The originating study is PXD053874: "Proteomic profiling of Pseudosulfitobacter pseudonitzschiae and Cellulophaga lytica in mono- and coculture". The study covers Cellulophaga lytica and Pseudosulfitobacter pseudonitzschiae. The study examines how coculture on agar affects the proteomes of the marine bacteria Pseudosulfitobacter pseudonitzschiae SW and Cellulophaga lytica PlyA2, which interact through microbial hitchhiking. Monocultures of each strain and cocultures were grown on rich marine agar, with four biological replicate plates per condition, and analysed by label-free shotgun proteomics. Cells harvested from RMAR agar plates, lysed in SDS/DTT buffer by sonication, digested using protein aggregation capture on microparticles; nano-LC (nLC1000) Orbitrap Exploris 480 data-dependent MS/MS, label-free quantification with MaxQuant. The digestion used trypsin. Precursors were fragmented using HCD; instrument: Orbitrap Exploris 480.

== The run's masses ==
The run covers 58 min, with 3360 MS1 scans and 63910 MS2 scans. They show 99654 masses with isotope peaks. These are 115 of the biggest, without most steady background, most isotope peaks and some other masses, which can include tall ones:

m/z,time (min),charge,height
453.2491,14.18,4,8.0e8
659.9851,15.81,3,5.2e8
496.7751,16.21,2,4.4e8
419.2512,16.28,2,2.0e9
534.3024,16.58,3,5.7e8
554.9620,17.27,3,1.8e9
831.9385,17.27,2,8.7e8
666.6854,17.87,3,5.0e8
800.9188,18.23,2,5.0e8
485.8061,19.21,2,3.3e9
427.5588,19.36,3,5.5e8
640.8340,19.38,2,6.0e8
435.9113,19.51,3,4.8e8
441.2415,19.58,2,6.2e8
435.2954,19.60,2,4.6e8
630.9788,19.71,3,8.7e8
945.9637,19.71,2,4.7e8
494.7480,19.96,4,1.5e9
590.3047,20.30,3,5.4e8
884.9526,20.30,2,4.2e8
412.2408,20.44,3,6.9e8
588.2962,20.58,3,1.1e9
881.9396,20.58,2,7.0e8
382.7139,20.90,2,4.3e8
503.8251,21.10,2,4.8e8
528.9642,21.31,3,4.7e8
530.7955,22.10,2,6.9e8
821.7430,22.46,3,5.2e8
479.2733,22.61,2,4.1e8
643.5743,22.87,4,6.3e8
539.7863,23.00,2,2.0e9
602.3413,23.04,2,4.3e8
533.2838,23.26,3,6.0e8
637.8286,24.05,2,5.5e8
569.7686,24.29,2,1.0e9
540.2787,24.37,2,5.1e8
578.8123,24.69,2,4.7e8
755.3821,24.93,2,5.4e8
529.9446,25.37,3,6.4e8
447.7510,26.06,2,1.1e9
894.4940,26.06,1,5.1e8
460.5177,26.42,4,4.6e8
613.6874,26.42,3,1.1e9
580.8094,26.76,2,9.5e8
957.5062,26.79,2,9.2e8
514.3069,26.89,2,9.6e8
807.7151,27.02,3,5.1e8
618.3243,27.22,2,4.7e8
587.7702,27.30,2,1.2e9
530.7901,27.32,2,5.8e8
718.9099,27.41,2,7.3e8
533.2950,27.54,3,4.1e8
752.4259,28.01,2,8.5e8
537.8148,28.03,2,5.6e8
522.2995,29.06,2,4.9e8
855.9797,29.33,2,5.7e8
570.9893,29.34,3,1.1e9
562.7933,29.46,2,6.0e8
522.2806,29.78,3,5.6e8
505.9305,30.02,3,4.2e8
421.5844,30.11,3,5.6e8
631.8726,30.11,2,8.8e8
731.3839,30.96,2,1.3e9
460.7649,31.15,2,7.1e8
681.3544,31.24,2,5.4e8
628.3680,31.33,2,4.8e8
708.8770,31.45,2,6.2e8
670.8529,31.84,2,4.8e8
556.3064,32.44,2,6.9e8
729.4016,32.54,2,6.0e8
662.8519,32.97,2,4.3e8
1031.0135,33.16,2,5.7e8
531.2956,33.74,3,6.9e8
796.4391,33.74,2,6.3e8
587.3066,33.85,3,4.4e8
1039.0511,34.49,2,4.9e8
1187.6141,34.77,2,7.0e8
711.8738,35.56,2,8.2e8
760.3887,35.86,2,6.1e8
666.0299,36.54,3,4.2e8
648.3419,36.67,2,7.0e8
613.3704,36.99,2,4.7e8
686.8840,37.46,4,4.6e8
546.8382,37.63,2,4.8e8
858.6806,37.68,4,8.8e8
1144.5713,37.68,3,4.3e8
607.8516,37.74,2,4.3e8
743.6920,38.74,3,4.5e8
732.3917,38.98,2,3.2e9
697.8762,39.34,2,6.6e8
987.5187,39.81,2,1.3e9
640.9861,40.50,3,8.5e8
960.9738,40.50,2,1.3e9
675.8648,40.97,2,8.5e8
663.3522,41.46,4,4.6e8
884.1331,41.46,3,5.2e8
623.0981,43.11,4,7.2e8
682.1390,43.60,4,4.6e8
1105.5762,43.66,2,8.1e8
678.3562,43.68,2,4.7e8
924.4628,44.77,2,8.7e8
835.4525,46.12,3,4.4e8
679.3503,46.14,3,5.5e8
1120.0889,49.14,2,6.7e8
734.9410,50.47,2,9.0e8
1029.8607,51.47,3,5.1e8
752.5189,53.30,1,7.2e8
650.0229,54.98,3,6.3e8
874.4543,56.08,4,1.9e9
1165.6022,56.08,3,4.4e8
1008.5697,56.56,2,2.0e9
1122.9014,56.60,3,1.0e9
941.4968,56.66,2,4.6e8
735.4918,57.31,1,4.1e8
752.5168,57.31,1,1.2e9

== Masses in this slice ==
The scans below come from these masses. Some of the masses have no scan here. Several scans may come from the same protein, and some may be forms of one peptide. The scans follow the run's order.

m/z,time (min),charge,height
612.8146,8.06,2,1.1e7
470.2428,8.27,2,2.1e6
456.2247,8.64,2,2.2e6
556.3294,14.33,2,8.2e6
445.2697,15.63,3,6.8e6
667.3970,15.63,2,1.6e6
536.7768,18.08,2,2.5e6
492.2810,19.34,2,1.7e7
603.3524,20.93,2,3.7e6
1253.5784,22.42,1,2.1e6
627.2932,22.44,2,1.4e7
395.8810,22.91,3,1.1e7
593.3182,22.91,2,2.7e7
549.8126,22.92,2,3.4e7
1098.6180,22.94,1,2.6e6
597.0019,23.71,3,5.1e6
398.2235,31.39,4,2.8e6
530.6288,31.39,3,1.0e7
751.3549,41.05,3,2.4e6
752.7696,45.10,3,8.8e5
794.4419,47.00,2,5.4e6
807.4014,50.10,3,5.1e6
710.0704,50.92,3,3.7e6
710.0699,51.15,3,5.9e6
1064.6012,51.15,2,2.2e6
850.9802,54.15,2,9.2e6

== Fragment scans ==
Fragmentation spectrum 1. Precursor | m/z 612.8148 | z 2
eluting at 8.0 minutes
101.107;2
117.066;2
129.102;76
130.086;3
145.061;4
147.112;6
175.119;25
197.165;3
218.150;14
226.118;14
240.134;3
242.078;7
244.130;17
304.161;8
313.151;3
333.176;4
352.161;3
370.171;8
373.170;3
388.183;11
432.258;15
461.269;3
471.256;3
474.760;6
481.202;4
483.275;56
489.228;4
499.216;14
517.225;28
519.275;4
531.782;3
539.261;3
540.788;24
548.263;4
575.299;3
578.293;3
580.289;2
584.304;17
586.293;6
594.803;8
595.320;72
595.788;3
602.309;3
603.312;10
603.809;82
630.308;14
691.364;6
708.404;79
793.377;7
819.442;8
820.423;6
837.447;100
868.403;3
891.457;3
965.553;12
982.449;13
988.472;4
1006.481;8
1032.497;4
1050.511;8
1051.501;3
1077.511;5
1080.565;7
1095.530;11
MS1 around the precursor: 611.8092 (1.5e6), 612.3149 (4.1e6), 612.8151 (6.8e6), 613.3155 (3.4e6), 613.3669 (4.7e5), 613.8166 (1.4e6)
Peaks accounted for: y6 837.447, precursor-H2O++ 603.809, y5 708.404, y4 595.320, y7++ 483.275, b5 517.225, y1 175.119, y8++ 540.788, y9++ 584.304, internal-DK 244.130, y3 432.258, b5-H2O 499.216, b6 630.308, b4 388.183, b4-H2O 370.171, y6-H2O 819.442, y2 304.161, b9 1050.511, y8 1080.565, b7 793.377, b3-H2O 242.078, y7-NH3++ 474.760, y6-NH3 820.423, b9-H2O 1032.497, a5 489.228, b2 145.061, y8-H2O++ 531.782, y9-H2O++ 575.299, internal-DKE 373.170, y4-NH3 578.293, a2 117.066, Imm-K 101.107
Peptide call: GSDKEIYKER
Probability: 0.99
Other candidates: none

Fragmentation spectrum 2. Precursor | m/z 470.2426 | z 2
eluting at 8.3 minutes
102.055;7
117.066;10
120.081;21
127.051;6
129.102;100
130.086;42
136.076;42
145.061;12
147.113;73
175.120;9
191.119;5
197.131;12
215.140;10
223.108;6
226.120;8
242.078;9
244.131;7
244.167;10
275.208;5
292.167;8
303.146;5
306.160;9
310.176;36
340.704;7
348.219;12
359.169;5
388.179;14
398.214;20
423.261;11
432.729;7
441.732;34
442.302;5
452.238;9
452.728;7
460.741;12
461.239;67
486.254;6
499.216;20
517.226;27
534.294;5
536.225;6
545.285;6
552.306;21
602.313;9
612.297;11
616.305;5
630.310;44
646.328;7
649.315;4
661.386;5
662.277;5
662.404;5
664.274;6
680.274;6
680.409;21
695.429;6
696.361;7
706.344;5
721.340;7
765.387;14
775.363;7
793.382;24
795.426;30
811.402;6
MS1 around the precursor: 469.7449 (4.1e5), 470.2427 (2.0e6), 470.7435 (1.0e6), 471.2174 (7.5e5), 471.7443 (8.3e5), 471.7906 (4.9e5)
Relative to scan 1, the neutral mass is about 285.14 Da lighter. Recurring here: that scan's b2, b4, b5 and b6. Shifted by that mass, divided by the ion's charge: that scan's y3 to 147.113 (y1 here), y4 to 310.176 (y2 here), y5 to 423.261 (y3 here), y6 to 552.306 (y4 here), y7++ to 340.704 (y5++ here).
Peaks accounted for: y1-H2O 129.102, y1 147.113, precursor-H2O++ 461.239, b6 630.310, y1-NH3 130.086, Imm-Y 136.076, y2 310.176, y7++ 441.732, y6 795.426, b5 517.226, y4 552.306, y6++ 398.214, b5-H2O 499.216, b4 388.179, b2 145.061, b6-H2O 612.297, y3 423.261, a2 117.066, a6 602.313, b3-H2O 242.078, y2-H2O 292.167, Imm-E 102.055, y7-H2O++ 432.729, b7-H2O 775.363, internal-DK 244.131, y5++ 340.704, internal-DKEI 486.254, b2-H2O 127.051, y4-H2O 534.294
Peptide call: GSDKEIYK
Probability: 0.99
Other candidates: none

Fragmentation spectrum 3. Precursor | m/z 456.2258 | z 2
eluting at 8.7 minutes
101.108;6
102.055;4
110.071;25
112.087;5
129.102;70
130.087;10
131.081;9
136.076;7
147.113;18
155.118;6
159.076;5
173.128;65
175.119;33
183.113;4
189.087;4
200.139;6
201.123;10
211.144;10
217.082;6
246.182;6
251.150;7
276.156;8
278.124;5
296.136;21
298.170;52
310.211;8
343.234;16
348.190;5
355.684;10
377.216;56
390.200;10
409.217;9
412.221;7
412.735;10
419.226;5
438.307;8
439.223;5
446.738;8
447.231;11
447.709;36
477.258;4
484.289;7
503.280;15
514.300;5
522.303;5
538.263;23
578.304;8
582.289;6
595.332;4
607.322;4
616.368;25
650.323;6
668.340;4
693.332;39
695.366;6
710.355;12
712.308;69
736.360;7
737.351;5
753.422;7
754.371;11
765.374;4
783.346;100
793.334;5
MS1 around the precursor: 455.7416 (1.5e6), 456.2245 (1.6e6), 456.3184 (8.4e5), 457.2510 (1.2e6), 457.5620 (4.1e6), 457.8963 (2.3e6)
Peaks accounted for: y6 783.346, y5 712.308, precursor-NH3++ 447.709, y1 175.119, y4 538.263, b5-NH3++ 296.136, b2 200.139, a1 101.108, Imm-R-NH3 112.087, b2-NH3 183.113, Imm-E 102.055
Peptide call: KAC[+71.0371]SFER
Probability: 0.90
Other candidates: none
Probably co-isolated: SAHLINEK, charge 2, m/z 456.25; its peaks: y1 147.113, b2 159.076, y2 276.156, y3 390.200, b4 409.217, y4 503.280, b5 522.303, y5 616.368, y6 753.422

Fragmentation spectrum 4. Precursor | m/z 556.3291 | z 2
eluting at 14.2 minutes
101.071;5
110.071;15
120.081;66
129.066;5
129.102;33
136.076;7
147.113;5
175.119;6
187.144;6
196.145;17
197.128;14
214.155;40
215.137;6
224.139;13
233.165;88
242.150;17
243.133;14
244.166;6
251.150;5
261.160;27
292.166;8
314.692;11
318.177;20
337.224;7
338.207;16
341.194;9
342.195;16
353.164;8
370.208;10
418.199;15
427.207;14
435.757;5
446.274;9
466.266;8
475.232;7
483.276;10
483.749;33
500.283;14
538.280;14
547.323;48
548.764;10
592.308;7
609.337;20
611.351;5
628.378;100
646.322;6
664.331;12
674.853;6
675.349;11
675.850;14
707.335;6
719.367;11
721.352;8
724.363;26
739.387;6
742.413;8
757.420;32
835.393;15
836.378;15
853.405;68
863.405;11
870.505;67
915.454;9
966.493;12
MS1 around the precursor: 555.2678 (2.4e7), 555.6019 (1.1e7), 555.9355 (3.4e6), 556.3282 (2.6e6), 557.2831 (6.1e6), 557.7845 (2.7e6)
Peaks accounted for: y5 628.378, y7 870.505, precursor-H2O++ 547.323, a2 214.155, y1-H2O 129.102, y6 757.420, b2 242.150, b3-NH3 338.207, b2-H2O 224.139, y5++ 314.692, b8++ 483.276, y6-H2O++ 370.208, b4-H2O 466.266, b3-H2O 337.224, a1 101.071, y1 147.113, y5-NH3 611.351, y7++ 435.757
Peptide call: QILEPVERK
Probability: 0.99
Other candidates: none
Probably co-isolated: FLEDYKKGN, charge 2, m/z 557.28; its peaks: b2 261.160, y3 318.177, y4 446.274, y5 609.337, y6 724.363, y7 853.405, y8 966.493

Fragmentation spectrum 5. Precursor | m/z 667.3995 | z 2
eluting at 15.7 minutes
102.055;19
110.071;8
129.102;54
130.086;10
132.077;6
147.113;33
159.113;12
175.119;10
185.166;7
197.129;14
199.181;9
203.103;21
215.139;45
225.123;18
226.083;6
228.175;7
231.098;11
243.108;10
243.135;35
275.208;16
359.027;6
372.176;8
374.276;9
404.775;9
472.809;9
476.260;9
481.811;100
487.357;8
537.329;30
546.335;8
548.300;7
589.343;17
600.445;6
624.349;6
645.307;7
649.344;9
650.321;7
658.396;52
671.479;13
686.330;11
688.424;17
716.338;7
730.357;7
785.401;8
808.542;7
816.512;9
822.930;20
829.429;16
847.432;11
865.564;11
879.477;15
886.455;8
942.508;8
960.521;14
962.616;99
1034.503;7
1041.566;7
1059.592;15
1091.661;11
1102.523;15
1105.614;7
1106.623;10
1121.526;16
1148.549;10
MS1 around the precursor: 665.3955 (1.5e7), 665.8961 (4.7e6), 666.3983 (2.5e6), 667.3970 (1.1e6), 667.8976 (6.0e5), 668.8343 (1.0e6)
Peaks accounted for: y9++ 481.811, y9 962.616, y1-H2O 129.102, precursor-H2O++ 658.396, a2 215.139, b2 243.135, y1 147.113, y10-H2O++ 537.329, a1 102.055, b2-H2O 225.123, internal-PGHALI 589.343, y2 275.208, b8-H2O 829.429, b10 1059.592, b9 960.521, y6 671.479, y8 865.564, y10 1091.661, b8 847.432, y1-NH3 130.086, internal-PGHAL 476.260, y3 374.276, y7++ 404.775, Imm-H 110.071, b3 372.176, y10++ 546.335, y4 487.357, b9-H2O 942.508, b10-H2O 1041.566, b7-H2O 716.338, b6-H2O 645.307, y7 808.542, y5 600.445
Peptide call: ELEPGHALIVKK
Probability: 0.99
Other candidates: none

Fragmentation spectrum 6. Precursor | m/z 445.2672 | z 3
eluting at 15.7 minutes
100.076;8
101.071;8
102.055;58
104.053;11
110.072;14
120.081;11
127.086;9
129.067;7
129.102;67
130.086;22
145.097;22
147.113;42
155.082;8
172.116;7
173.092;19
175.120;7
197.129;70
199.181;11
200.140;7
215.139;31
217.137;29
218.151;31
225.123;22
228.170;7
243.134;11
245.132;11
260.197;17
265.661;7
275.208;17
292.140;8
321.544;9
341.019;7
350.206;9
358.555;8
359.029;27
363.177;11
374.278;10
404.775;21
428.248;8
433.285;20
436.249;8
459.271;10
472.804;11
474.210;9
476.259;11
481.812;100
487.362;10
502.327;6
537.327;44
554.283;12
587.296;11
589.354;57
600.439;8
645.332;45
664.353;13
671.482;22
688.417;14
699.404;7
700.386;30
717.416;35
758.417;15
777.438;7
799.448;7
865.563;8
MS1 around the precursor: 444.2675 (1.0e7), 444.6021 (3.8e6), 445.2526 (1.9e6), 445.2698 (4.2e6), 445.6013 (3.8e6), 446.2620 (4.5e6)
Same neutral mass as scan 5, at another charge and at about the same time. Recurring here: scan 5's y2, y3, y4, y5, y6, y7++, y8 and y9++.
Peaks accounted for: y9++ 481.812, y1-H2O 129.102, a1 102.055, y10-H2O++ 537.327, y1 147.113, a2 215.139, y6 671.482, y1-NH3 130.086, b2-H2O 225.123, y7++ 404.775, y8++ 433.285, y2 275.208, Imm-H 110.072, internal-PGHA 363.177, internal-PGHAL 476.259, b2 243.134, y3 374.278, y4 487.362, y9+++ 321.544, y5 600.439, internal-PGH 292.140, y8 865.563
Peptide call: ELEPGHALIVKK
Probability: 0.99
Other candidates: none

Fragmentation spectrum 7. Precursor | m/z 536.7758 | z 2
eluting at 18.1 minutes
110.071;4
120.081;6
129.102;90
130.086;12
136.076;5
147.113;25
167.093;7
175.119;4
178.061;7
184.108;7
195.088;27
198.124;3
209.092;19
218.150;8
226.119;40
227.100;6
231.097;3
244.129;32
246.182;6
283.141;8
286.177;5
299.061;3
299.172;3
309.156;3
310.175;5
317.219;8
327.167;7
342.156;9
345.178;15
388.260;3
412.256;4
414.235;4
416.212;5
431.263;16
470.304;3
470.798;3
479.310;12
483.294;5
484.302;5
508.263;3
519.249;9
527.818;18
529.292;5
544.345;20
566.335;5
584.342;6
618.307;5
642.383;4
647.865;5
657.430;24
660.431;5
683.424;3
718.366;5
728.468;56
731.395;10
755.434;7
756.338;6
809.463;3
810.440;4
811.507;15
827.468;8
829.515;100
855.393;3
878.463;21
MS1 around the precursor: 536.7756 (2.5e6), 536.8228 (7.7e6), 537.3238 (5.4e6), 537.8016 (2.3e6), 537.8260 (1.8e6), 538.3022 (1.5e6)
Peaks accounted for: y1-H2O 129.102, b2 195.088, y1 147.113, y8 878.463, y1-NH3 130.086, y7 731.395, b3 342.156, y2 218.150, y3 317.219, a2 167.093, b7 756.338, Imm-F 120.081, y6 618.307, Imm-H 110.071, b8 855.393, y9++ 508.263, y4 388.260
Peptide call: GHFLDDAVAK
Probability: 0.99
Other candidates: none

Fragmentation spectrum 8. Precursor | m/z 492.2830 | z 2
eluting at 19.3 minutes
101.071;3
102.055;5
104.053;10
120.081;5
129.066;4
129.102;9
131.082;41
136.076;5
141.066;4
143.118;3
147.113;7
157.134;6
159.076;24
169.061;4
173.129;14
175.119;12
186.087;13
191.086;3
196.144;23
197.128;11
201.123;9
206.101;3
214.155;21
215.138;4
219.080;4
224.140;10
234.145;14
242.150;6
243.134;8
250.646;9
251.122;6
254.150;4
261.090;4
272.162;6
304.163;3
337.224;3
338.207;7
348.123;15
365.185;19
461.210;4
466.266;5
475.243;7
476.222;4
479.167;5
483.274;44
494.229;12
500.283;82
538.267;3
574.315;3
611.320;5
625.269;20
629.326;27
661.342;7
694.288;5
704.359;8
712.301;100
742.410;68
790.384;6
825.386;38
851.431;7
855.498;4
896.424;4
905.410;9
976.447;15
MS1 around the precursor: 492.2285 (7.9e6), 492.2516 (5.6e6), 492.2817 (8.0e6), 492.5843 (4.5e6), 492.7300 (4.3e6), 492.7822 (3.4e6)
Against scan 4, the neutral mass is about 128.09 Da lighter. The peaks in common include that scan's b2. Shifted by that mass, divided by the ion's charge: that scan's y5 to 500.283 (y4 here), y5++ to 250.646 (y4++ here), y6 to 629.326 (y5 here), y7 to 742.410 (y6 here).
Peaks accounted for: y4 500.283, y6 742.410, precursor-H2O++ 483.274, y5 629.326, a2 214.155, y1 175.119, b2-H2O 224.140, y4++ 250.646, b3-NH3 338.207, b2 242.150, y5-H2O 611.320, b4-H2O 466.266, Imm-E 102.055, y7 855.498, y2 304.163, b3-H2O 337.224, a1 101.071
Peptide call: QILEPVER
Probability: 0.99
Other candidates: none
Probably co-isolated: SAISMEMSK, charge 2, m/z 492.23; its peaks: y1 147.113, b2 159.076, y2 234.145, b3 272.162, y3 365.185, y4 494.229, y5 625.269, y6 712.301, y7 825.386, y8 896.424

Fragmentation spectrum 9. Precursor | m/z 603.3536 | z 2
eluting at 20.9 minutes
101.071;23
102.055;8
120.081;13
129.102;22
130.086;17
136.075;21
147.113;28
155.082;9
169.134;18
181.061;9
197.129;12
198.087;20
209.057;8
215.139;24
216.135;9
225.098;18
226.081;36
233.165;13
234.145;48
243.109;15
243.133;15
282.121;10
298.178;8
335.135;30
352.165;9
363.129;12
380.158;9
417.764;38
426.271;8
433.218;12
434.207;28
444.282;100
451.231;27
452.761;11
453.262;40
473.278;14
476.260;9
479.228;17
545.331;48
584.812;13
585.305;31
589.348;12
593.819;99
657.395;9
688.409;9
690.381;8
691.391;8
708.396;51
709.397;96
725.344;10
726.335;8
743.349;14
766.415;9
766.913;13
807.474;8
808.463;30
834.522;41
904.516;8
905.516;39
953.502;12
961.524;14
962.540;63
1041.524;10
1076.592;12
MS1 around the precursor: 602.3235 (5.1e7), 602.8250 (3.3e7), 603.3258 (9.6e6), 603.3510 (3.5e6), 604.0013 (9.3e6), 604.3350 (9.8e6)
Compared with scan 6, this peptide measures about 128.09 Da lighter. Shared peaks include scan 6's b2 and y1. Moved by the same mass, divided by the ion's charge: scan 6's y9++ to 417.764 (y8++ here).
Peaks accounted for: y8 834.522, y8++ 417.764, y1 147.113, a2 215.139, y1-H2O 129.102, y1-NH3 130.086, b2 243.133, y9-H2O++ 473.278, a1 102.055
Peptide call: ELEPGHALIVK
Probability: 0.90
Other candidates: none
Probably co-isolated: QNGPVYTPLSK, charge 2, m/z 602.32; its peaks: y2 234.145, b2 243.109, y4 444.282, y5 545.331, y6 708.396, y8 904.516

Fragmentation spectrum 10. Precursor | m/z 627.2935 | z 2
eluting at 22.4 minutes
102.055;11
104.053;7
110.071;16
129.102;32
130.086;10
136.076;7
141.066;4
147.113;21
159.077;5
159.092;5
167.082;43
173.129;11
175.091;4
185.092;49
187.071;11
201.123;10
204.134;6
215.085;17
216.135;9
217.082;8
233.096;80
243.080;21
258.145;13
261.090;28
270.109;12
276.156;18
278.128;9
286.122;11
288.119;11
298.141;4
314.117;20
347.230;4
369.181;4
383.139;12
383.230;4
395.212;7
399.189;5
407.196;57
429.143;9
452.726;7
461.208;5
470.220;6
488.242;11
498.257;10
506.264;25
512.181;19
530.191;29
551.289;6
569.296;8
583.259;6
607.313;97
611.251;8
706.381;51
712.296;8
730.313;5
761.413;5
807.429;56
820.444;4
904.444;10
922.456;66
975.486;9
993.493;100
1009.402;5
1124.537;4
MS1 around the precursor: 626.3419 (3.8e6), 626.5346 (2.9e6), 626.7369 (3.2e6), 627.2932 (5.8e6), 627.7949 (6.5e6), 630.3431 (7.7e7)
Peaks accounted for: y9 993.493, y5 607.313, a2 233.096, y8 922.456, y3 407.196, y7 807.429, y6 706.381, y1-H2O 129.102, b5-H2O 530.191, b2 261.090, y4 506.264, b2-H2O 243.080, y1 147.113, b3-H2O 314.117, y2 276.156, y2-H2O 258.145, internal-ADT-H2O 270.109, y9-H2O++ 488.242, internal-TV-CO 173.129, a1 102.055, internal-ADT 288.119, internal-AD 187.071, internal-TV 201.123, y8-H2O 904.444, y1-NH3 130.086, y9-H2O 975.486, b4-H2O 429.143, internal-DT 217.082, y8-H2O++ 452.726, Imm-M 104.053, y7-H2O++ 395.212, internal-AD-CO 159.077, internal-TVME 461.208, b7-H2O 730.313, y10 1124.537
Peptide call: EMADTVTVMEK
Probability: 0.99
Other candidates: none

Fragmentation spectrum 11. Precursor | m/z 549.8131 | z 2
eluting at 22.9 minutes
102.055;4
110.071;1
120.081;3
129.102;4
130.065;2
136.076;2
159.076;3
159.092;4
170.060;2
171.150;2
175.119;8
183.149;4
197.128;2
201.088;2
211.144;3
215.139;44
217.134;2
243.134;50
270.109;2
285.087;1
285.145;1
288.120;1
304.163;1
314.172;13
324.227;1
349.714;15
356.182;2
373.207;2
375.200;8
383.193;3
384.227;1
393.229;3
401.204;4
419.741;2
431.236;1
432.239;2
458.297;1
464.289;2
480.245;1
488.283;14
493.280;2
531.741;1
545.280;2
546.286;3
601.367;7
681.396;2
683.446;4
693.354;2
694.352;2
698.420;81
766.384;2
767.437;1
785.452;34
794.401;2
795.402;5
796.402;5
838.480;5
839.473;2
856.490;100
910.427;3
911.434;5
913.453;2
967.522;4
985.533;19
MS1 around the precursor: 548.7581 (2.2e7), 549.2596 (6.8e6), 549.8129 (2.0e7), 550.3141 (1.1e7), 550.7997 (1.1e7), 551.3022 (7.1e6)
Peaks accounted for: y8 856.490, y6 698.420, b2 243.134, a2 215.139, y7 785.452, y9 985.533, y6++ 349.714, y4 488.283, b3 314.172, y3 375.200, y1 175.119, y5 601.367, y8-H2O 838.480, y9-H2O 967.522, Imm-E 102.055, internal-PI-CO 183.149, b4 401.204, internal-AS 159.076, internal-PI 211.144, b4-H2O 383.193, y7++ 393.229, y6-NH3 681.396, internal-EAS-H2O 270.109, y8-H2O++ 419.741, a4 373.207, internal-EA 201.088, y7-H2O++ 384.227, y2 304.163, b5-H2O 480.245, internal-EAS 288.120, y7-H2O 767.437, internal-PII 324.227
Peptide call: LEASPIIAER
Probability: 0.99
Other candidates: none

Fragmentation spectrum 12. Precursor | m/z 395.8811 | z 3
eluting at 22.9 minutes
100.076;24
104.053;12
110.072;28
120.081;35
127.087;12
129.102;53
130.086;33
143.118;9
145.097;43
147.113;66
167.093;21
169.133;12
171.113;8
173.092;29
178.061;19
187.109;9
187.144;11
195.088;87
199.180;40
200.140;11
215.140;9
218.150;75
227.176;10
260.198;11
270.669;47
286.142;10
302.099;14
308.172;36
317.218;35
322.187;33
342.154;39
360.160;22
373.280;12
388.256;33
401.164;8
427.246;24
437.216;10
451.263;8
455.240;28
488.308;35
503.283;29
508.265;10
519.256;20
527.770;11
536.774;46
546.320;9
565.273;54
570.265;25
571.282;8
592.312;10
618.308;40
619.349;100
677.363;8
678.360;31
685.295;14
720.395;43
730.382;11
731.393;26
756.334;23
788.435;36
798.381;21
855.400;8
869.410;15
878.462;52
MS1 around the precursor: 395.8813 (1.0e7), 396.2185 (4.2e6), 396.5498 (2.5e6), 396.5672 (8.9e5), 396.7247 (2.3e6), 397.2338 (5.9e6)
Compared with scan 7, the neutral mass is about 113.08 Da heavier. Shared peaks include that scan's y1, y2, y3, y4, y6, y7, y8 and y9++. Moved by the same mass: that scan's b2 to 308.172 (b3 here), b3 to 455.240 (b4 here), b7 to 869.410 (b8 here).
Peaks accounted for: y2 218.150, y1 147.113, y1-H2O 129.102, y8 878.462, y10++ 536.774, y6 618.308, internal-GHF 342.154, b3 308.172, Imm-F 120.081, y3 317.218, y4 388.256, y1-NH3 130.086, y5 503.283, Imm-H 110.072, b4 455.240, y7 731.393, a4 427.246, b7 798.381, b8 869.410, internal-DDA 302.099, y10-H2O++ 527.770, y2-H2O 200.140, internal-DAV 286.142, y9++ 508.265, a2 143.118, internal-DDAV 401.164, b2 171.113
Peptide call: IGHFLDDAVAK
Probability: 0.99
Other candidates: none

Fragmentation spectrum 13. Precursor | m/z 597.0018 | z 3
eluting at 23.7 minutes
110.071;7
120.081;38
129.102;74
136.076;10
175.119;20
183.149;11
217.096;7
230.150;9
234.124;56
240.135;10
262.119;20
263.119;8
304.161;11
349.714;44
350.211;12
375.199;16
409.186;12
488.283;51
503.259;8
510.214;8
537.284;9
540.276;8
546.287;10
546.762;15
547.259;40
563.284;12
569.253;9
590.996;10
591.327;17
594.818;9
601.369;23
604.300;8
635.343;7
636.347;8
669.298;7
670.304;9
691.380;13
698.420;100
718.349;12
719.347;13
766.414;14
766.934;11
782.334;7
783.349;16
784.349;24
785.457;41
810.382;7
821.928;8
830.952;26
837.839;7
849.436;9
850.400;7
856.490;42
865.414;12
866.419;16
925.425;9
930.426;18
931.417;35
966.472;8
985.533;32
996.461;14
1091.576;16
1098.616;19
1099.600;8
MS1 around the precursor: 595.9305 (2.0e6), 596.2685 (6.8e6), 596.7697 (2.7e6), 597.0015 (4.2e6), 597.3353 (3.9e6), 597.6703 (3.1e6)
Compared with scan 11, the neutral mass is about 690.37 Da heavier. The peaks in common include that scan's y3, y4, y5, y6, y6++, y7, y8 and y9. Moved by the same mass: that scan's b4 to 1091.576 (b10 here).
Peaks accounted for: y6 698.420, y4 488.283, y6++ 349.714, y8 856.490, y7 785.457, Imm-F 120.081, y9 985.533, y15++ 830.952, y5 601.369, y1 175.119, y10 1098.616, precursor-NH3+++ 591.327, b10 1091.576, y3 375.199, b6 691.380, b5 563.284, y2 304.161, b10++ 546.287, precursor-H2O+++ 590.996, b2-H2O 240.135, a2 230.150, b10-H2O++ 537.284, b11++ 594.818
Peptide call: KEGFTKLEASPIIAER
Probability: 0.99
Other candidates: none

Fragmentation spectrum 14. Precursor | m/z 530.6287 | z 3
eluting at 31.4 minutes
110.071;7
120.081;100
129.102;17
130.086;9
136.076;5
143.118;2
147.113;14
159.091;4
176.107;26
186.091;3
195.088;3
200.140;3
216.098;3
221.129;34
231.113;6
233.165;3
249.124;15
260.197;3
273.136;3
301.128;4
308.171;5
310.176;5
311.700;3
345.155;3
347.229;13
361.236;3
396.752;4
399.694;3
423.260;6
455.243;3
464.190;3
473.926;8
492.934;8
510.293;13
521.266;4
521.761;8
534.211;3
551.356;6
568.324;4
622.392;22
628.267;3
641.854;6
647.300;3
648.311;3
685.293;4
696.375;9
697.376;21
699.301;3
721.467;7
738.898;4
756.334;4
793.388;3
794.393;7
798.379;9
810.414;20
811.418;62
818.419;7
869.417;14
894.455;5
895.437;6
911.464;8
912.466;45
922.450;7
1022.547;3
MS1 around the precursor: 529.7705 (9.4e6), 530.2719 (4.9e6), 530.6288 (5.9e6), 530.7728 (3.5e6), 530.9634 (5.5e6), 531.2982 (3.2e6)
Relative to scan 12, this peptide measures about 404.24 Da heavier. The peaks in common include that scan's b3, b4, b7, b8 and y1. Shifted by that mass, divided by the ion's charge: that scan's y2 to 622.392 (y5 here), y3 to 721.467 (y6 here), y6 to 1022.547 (y9 here), y10++ to 738.898 (y13++ here).
Peaks accounted for: Imm-F 120.081, y5 622.392, y1-H2O 129.102, y1 147.113, b8 869.417, y1-NH3 130.086, b7 798.379, y12+++ 473.926, y13+++ 492.934, y6 721.467, Imm-H 110.071, y11++ 641.854, y3 423.260, y4 551.356, y2 310.176, Imm-Y 136.076, b3 308.171, y7++ 396.752, b5 568.324, y13++ 738.898, y9 1022.547, y6++ 361.236, b4 455.243, y5++ 311.700, b7++ 399.694, a2 143.118
Peptide call: IGHFLDDAVAKLYK
Probability: 0.99
Other candidates: none

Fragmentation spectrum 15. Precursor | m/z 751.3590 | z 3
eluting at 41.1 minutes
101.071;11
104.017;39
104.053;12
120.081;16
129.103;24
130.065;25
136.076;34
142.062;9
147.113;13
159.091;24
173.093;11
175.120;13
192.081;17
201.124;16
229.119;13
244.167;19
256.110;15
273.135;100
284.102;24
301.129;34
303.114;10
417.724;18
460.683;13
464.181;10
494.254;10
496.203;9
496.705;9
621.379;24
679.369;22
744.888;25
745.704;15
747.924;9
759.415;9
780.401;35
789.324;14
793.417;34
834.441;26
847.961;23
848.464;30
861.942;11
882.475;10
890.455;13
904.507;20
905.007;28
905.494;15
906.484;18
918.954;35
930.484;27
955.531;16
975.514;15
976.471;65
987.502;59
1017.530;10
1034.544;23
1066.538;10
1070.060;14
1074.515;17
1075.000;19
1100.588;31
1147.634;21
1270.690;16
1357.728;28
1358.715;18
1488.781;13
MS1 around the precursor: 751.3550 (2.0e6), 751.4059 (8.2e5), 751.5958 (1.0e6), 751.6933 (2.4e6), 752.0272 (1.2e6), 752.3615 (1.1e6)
Peaks accounted for: a2 273.135, y19++ 976.471, y9 987.502, y15++ 780.401, y18++ 918.954, y7 793.417, b2 301.129, Imm-Y 136.076, y10 1100.588, y13 1357.728, y8 930.484, y14++ 744.888, Imm-W 159.091, b2-NH3 284.102, y5 621.379, y13++ 679.369, y12 1270.690, Imm-F 120.081, y14 1488.781, y1 175.120, y17++ 890.455, Imm-M 104.053, y16++ 861.942, y9++ 494.254
Peptide call: NWDGGYAMSGLLGHGDSFVLR
Probability: 0.99
Other candidates: none

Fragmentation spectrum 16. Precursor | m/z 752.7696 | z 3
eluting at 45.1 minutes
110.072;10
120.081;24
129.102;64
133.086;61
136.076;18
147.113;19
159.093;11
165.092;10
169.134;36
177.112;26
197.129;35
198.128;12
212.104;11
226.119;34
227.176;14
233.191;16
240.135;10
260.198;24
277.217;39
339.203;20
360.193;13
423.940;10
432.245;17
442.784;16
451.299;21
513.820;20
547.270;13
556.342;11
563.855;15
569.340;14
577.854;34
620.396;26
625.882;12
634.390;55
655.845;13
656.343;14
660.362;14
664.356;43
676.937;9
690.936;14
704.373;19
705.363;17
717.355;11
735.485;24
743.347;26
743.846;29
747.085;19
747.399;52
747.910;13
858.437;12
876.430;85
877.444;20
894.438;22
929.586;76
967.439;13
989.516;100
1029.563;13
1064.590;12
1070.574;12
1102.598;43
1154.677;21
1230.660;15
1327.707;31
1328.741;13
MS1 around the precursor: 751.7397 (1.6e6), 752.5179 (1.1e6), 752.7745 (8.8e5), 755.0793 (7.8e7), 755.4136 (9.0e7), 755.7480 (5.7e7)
Peaks accounted for: y9 989.516, y8 876.430, b8 929.586, y1-H2O 129.102, b11++ 634.390, y7 747.399, y10 1102.598, y12++ 664.356, internal-PQ 226.119, b10++ 577.854, y12 1327.707, b3-H2O++ 177.112, y2 260.198, Imm-F 120.081, b10 1154.677, internal-PQI 339.203, b9++ 513.820, y1 147.113, precursor-NH3+++ 747.085, y4 432.245, y11 1230.660, internal-LL 227.176, y12-NH3++ M+1 656.343, y6 660.362, b12++ 690.936, b10-NH3++ 569.340, y5 547.270, y12-NH3++ 655.845, y8-H2O 858.437, b11-NH3++ 625.882, y19++ 1064.590, b5 556.342, b2-H2O 240.135
Peptide call: KELGKLLFPQILESIDGDIK
Probability: 0.99
Other candidates: none

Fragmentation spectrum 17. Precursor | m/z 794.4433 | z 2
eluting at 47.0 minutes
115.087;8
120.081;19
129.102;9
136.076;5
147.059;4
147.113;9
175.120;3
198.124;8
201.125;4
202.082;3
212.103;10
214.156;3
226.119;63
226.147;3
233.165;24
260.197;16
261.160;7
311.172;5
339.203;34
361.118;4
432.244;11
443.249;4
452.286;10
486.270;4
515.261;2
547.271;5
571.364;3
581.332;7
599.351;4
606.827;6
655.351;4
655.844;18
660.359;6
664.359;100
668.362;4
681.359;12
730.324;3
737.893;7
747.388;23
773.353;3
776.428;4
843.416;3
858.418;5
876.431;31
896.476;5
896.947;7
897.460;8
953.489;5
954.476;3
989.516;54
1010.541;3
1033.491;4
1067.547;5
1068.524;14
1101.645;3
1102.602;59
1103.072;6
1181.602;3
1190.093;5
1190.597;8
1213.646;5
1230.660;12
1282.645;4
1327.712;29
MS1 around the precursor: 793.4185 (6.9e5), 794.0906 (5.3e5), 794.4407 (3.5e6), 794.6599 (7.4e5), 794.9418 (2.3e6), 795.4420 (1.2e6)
Compared with scan 16, the neutral mass is about 668.41 Da lighter. Shared peaks include scan 16's y6, y7, y8, y9, y10, y11, y12 and y12++. Moved by the same mass: scan 16's b10 to 486.270 (b4 here).
Peaks accounted for: y12++ 664.359, internal-PQ 226.119, y10 1102.602, y9 989.516, internal-PQI 339.203, y8 876.431, y12 1327.712, a2 233.165, y7 747.388, Imm-F 120.081, y12-NH3++ 655.844, y2 260.197, y11 1230.660, y4 432.244, internal-PQIL 452.286, y1-H2O 129.102, y1 147.113, internal-PQ-CO 198.124, b2 261.160, internal-PQILE 581.332, y13++ 737.893, y11-H2O++ 606.827, y6 660.359, b11 1213.646, y5 547.271, y8-H2O 858.418, b4 486.270, y12-H2O++ 655.351, b5 599.351, internal-ILES 443.249, internal-PQILES 668.362, internal-SI 201.125, a5 571.364
Peptide call: LFPQILESIDGDIK
Probability: 0.90
Other candidates: none

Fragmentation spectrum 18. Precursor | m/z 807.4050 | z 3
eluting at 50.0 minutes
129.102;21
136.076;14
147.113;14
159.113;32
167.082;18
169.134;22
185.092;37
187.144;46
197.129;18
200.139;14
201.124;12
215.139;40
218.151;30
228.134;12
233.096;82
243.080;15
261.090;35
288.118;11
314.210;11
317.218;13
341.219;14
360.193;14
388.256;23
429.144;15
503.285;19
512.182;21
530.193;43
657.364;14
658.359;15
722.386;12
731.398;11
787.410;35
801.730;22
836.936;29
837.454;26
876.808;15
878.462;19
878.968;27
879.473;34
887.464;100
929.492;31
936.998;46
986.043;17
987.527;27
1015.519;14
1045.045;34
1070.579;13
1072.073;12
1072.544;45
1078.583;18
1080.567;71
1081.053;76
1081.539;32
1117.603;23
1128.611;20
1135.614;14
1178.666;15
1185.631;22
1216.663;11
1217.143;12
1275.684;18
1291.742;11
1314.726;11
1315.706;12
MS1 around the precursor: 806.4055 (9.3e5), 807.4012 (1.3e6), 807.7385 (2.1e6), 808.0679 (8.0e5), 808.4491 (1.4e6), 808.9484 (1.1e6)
Compared with scan 12, this peptide measures about 1234.57 Da heavier. Recurring here: scan 12's y1, y2, y3, y4, y5, y7 and y8.
Peaks accounted for: y16++ 887.464, a2 233.096, y20++ 1080.567, y17++ 936.998, y10 1072.544, b5-H2O 530.193, y14++ 787.410, b2 261.090, y19++ 1045.045, y3++ 159.113, y2 218.151, y15++ 836.936, y18++ 987.527, y4 388.256, precursor-NH3+++ 801.730, y11 1185.631, y1-H2O 129.102, y8 878.462, y5 503.285, b4-H2O 429.144, b2-H2O 243.080, y12++ 657.364, y9 1015.519, y1 147.113, y2-H2O 200.139, y3 317.218, y2-NH3 201.124, internal-ADT 288.118, y7 731.398
Peptide call: EMADTVTVMEKIGHFLDDAVAK
Probability: 0.99
Other candidates: none

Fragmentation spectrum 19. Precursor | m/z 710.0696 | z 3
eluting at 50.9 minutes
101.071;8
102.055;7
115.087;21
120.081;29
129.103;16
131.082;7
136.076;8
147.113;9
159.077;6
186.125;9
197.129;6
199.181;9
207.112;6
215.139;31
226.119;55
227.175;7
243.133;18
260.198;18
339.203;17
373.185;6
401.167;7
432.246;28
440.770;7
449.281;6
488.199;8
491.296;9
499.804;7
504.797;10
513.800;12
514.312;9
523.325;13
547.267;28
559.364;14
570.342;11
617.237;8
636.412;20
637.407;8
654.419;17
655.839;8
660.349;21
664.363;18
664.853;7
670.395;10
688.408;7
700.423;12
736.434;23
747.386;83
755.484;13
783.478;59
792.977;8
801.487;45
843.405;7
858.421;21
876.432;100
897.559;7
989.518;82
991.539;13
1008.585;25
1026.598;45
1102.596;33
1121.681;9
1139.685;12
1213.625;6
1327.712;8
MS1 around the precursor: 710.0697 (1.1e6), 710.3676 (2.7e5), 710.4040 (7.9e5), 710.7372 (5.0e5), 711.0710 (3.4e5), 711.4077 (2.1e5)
Relative to scan 16, the neutral mass is about 128.10 Da lighter. Shared peaks include scan 16's y5, y6, y7, y8, y9, y10, y12 and y12++. Moved by the same mass, divided by the ion's charge: scan 16's b8 to 801.487 (b7 here), b10 to 1026.598 (b9 here), b10++ to 513.800 (b9++ here), b11++ to 570.342 (b10++ here).
Peaks accounted for: y8 876.432, y7 747.386, y9 989.518, b7-H2O 783.478, internal-PQ 226.119, b9 1026.598, b7 801.487, y10 1102.596, a2 215.139, Imm-F 120.081, y4 432.246, y5 547.267, b9-H2O 1008.585, y8-H2O 858.421, y6 660.349, b6-H2O 636.412, y12++ 664.363, b2 243.133, y2 260.198, internal-PQI 339.203, b6 654.419, y1-H2O 129.103, b5-H2O 523.325, b18++ 991.539, b9++ 513.800, b10 1139.685, b10++ 570.342, b9-H2O++ 504.797, y1 147.113, internal-GK 186.125, internal-LL-CO 199.181, b10-H2O 1121.681, y12-NH3++ 655.839, Imm-Q 101.071, y12 1327.712, a1 102.055, b8-H2O++ 440.770, internal-LL 227.175, internal-IDGD 401.167, internal-FPQ 373.185, y11-NH3 1213.625
Peptide call: ELGKLLFPQILESIDGDIK
Probability: 0.99
Other candidates: none

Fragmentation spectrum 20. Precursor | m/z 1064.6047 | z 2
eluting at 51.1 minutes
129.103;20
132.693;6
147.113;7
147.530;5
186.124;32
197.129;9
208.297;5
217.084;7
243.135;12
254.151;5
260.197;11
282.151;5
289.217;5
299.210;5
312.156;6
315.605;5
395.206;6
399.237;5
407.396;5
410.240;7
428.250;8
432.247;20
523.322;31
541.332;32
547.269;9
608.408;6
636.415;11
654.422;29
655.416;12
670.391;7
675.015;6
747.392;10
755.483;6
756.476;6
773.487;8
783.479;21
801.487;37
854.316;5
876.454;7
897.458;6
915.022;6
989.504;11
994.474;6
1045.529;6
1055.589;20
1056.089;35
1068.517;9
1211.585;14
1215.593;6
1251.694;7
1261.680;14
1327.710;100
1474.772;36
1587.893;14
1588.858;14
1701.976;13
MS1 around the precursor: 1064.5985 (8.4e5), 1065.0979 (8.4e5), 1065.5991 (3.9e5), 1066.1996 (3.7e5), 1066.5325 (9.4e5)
The same neutral mass as scan 19, in a different charge state and at about the same time. The peaks in common include that scan's b7, y1, y2, y4, y5, y7, y9 and y12.
Peaks accounted for: y12 1327.710, b7 801.487, y13 1474.772, precursor-NH3++ 1056.089, internal-GK 186.124, b5 541.332, b5-H2O 523.322, b6 654.422, b7-H2O 783.479, y1-H2O 129.103, precursor-H2O++ 1055.589, y4 432.247, y14 1587.893, b2 243.135, y9 989.504, b6-H2O 636.415, y2 260.197, y7 747.392, y5 547.269, b4 428.250, a7 773.487, b4-H2O 410.240, y1 147.113, internal-ES 217.084, y16++ 915.022, internal-LGK 299.210
Peptide call: ELGKLLFPQILESIDGDIK
Probability: 0.99
Other candidates: none

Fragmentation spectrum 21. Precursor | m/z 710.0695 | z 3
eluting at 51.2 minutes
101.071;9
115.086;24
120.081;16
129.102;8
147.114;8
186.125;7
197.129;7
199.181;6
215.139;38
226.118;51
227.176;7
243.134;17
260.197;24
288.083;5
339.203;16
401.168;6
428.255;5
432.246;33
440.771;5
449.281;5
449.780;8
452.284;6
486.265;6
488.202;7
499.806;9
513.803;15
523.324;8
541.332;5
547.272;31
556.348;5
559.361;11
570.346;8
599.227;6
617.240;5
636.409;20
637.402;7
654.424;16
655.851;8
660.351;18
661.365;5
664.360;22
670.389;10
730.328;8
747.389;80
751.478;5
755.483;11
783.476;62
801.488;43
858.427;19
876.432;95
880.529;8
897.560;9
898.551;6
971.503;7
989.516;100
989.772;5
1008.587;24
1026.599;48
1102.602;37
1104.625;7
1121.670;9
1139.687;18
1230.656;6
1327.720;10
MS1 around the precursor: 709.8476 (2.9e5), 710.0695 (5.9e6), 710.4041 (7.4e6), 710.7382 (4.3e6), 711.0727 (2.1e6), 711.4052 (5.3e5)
Same precursor as scan 19 and at about the same time. Shared peaks include scan 19's y5, y6, y7, y8, y9, y10, y12 and y12++.
Peaks accounted for: y9 989.516, y8 876.432, y7 747.389, b7-H2O 783.476, internal-PQ 226.118, b9 1026.599, b7 801.488, a2 215.139, y10 1102.602, y4 432.246, y5 547.272, y2 260.197, b9-H2O 1008.587, y12++ 664.360, b6-H2O 636.409, y8-H2O 858.427, y6 660.351, b10 1139.687, b2 243.134, b6 654.424, Imm-F 120.081, internal-PQI 339.203, b9++ 513.803, y12 1327.720, b10-H2O 1121.670, Imm-Q 101.071, b10++ 570.346, y12-NH3++ 655.851, y1 147.114, b5-H2O 523.324, y1-H2O 129.102, b8-H2O 880.529, internal-LL 227.176, internal-GK 186.125, y9-H2O 971.503, y11 1230.656, internal-LL-CO 199.181, internal-PQIL 452.284, internal-IDGD 401.168, b5 541.332, b4 428.255, b8-H2O++ 440.771, internal-DGD 288.083
Peptide call: ELGKLLFPQILESIDGDIK
Probability: 0.99
Other candidates: none

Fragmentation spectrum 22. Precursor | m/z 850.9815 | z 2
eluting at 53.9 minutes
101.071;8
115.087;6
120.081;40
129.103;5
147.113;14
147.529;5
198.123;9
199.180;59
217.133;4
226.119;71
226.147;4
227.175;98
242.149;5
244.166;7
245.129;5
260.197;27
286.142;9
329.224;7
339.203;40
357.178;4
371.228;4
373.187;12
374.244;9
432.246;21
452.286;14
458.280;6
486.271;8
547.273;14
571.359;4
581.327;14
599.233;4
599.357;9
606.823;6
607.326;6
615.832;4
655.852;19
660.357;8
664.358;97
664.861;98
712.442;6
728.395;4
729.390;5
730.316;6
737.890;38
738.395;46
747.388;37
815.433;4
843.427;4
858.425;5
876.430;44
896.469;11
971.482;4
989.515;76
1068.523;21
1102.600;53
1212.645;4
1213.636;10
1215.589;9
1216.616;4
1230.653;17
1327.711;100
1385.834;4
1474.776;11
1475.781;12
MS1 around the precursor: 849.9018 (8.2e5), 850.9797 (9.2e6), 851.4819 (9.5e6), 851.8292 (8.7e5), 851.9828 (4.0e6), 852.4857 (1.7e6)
Against scan 17, this peptide measures about 113.08 Da heavier. The peaks in common include that scan's y7, y8, y9, y10, y11, y12, y12++ and y13++. Shifted by that mass: scan 17's b2 to 374.244 (b3 here), b4 to 599.357 (b5 here), b5 to 712.442 (b6 here).
Peaks accounted for: y12 1327.711, y12++ M+1 664.861, b2 227.175, y12++ 664.358, y9 989.515, internal-PQ 226.119, a2 199.180, y10 1102.600, y13++ M+1 738.395, y8 876.430, Imm-F 120.081, internal-PQI 339.203, y13++ 737.890, y7 747.388, y2 260.197, y4 432.246, y12-NH3++ 655.852, y11 1230.653, internal-PQIL 452.286, y5 547.273, internal-PQILE 581.327, y1 147.113, y13 M+1 1475.781, internal-FPQ 373.187, y13 1474.776, y11-NH3 1213.636, b5 599.357, internal-PQ-CO 198.123, b3 374.244, internal-IDG 286.142, y6 660.357, internal-LFPQ 486.271, Imm-Q 101.071, b6 712.442, y11-H2O++ M+1 607.326, y11-H2O++ 606.823, internal-FP 245.129, y1-H2O 129.103, y8-H2O 858.425, internal-QI 242.149, y11++ 615.832, y11-H2O 1212.645, internal-FP-CO 217.133, a5 571.359
Peptide call: LLFPQILESIDGDIK
Probability: 0.99
Other candidates: none

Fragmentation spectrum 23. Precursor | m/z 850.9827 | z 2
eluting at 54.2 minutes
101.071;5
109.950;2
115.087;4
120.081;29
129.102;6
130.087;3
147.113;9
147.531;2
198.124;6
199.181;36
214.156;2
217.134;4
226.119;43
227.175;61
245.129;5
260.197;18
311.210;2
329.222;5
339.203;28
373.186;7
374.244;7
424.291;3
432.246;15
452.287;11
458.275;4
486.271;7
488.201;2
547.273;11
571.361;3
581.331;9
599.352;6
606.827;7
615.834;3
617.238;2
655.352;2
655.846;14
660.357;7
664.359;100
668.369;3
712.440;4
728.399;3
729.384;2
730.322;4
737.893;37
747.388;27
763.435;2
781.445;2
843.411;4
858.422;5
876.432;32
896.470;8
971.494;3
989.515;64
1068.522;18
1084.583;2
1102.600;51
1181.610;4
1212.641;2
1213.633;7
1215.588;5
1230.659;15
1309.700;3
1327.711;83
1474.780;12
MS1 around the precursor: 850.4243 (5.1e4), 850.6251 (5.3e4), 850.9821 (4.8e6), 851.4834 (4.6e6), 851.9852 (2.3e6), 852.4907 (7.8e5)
The same precursor as scan 22 and at about the same time. The peaks in common include scan 22's y9, y10, y11, y11++, y12, y12++, y13 and y13++.
Peaks accounted for: y12++ 664.359, y12 1327.711, y9 989.515, b2 227.175, y10 1102.600, internal-PQ 226.119, y13++ 737.893, a2 199.181, y8 876.432, Imm-F 120.081, internal-PQI 339.203, y7 747.388, y2 260.197, y11 1230.659, y4 432.246, y12-NH3++ 655.846, y13 1474.780, internal-PQIL 452.287, y5 547.273, internal-PQILE 581.331, y1 147.113, y6 660.357, y11-H2O++ 606.827, internal-LFPQ 486.271, internal-FPQ 373.186, b3 374.244, y11-NH3 1213.633, b5 599.352, y1-H2O 129.102, internal-PQ-CO 198.124, internal-FP 245.129, y8-H2O 858.422, Imm-Q 101.071, b6 712.440, internal-FP-CO 217.134, b12-NH3 1309.700, y11++ 615.834, y1-NH3 130.087, a5 571.361, y7-H2O 729.384, y12-H2O++ 655.352, y11-H2O 1212.641, y10-H2O 1084.583
Peptide call: LLFPQILESIDGDIK
Probability: 0.99
Other candidates: none

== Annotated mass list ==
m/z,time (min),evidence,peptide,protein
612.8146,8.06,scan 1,GSDKEIYKER,Amidophosphoribosyltransferase (F0RGP7)
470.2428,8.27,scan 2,GSDKEIYK,Amidophosphoribosyltransferase (F0RGP7)
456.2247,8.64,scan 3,KAC[+71.0371]SFER,Amidophosphoribosyltransferase (F0RGP7)
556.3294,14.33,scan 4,QILEPVERK,Amidophosphoribosyltransferase (F0RGP7)
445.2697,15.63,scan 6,ELEPGHALIVKK,Amidophosphoribosyltransferase (F0RGP7)
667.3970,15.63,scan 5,ELEPGHALIVKK,Amidophosphoribosyltransferase (F0RGP7)
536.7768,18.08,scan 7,GHFLDDAVAK,Amidophosphoribosyltransferase (F0RGP7)
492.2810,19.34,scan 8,QILEPVER,Amidophosphoribosyltransferase (F0RGP7)
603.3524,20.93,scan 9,ELEPGHALIVK,Amidophosphoribosyltransferase (F0RGP7)
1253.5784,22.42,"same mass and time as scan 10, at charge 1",EMADTVTVMEK,Amidophosphoribosyltransferase (F0RGP7)
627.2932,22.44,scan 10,EMADTVTVMEK,Amidophosphoribosyltransferase (F0RGP7)
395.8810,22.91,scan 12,IGHFLDDAVAK,Amidophosphoribosyltransferase (F0RGP7)
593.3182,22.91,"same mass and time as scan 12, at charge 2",IGHFLDDAVAK,Amidophosphoribosyltransferase (F0RGP7)
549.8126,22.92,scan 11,LEASPIIAER,Amidophosphoribosyltransferase (F0RGP7)
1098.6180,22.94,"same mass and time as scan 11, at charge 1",LEASPIIAER,Amidophosphoribosyltransferase (F0RGP7)
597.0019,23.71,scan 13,KEGFTKLEASPIIAER,Amidophosphoribosyltransferase (F0RGP7)
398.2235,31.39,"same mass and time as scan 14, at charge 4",IGHFLDDAVAKLYK,Amidophosphoribosyltransferase (F0RGP7)
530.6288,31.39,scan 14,IGHFLDDAVAKLYK,Amidophosphoribosyltransferase (F0RGP7)
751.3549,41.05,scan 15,NWDGGYAMSGLLGHGDSFVLR,Amidophosphoribosyltransferase (F0RGP7)
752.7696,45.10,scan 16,KELGKLLFPQILESIDGDIK,Amidophosphoribosyltransferase (F0RGP7)
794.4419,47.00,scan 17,LFPQILESIDGDIK,Amidophosphoribosyltransferase (F0RGP7)
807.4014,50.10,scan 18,EMADTVTVMEKIGHFLDDAVAK,Amidophosphoribosyltransferase (F0RGP7)
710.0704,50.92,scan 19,ELGKLLFPQILESIDGDIK,Amidophosphoribosyltransferase (F0RGP7)
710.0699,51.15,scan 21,ELGKLLFPQILESIDGDIK,Amidophosphoribosyltransferase (F0RGP7)
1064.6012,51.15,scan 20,ELGKLLFPQILESIDGDIK,Amidophosphoribosyltransferase (F0RGP7)
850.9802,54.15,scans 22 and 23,LLFPQILESIDGDIK,Amidophosphoribosyltransferase (F0RGP7)

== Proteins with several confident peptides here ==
- Scans 1, 2, 3, 4, 5, 6, 7, 8, 9, 10, 11, 12, 13, 14, 15, 16, 17, 18, 19, 20, 21, 22 and 23: 19 peptides of Amidophosphoribosyltransferase (Celly_1248, F0RGP7). These scans cover residues 176-200, 204-219, 232-252, 291-302, 310-324 and 330-359 of its 632 residues.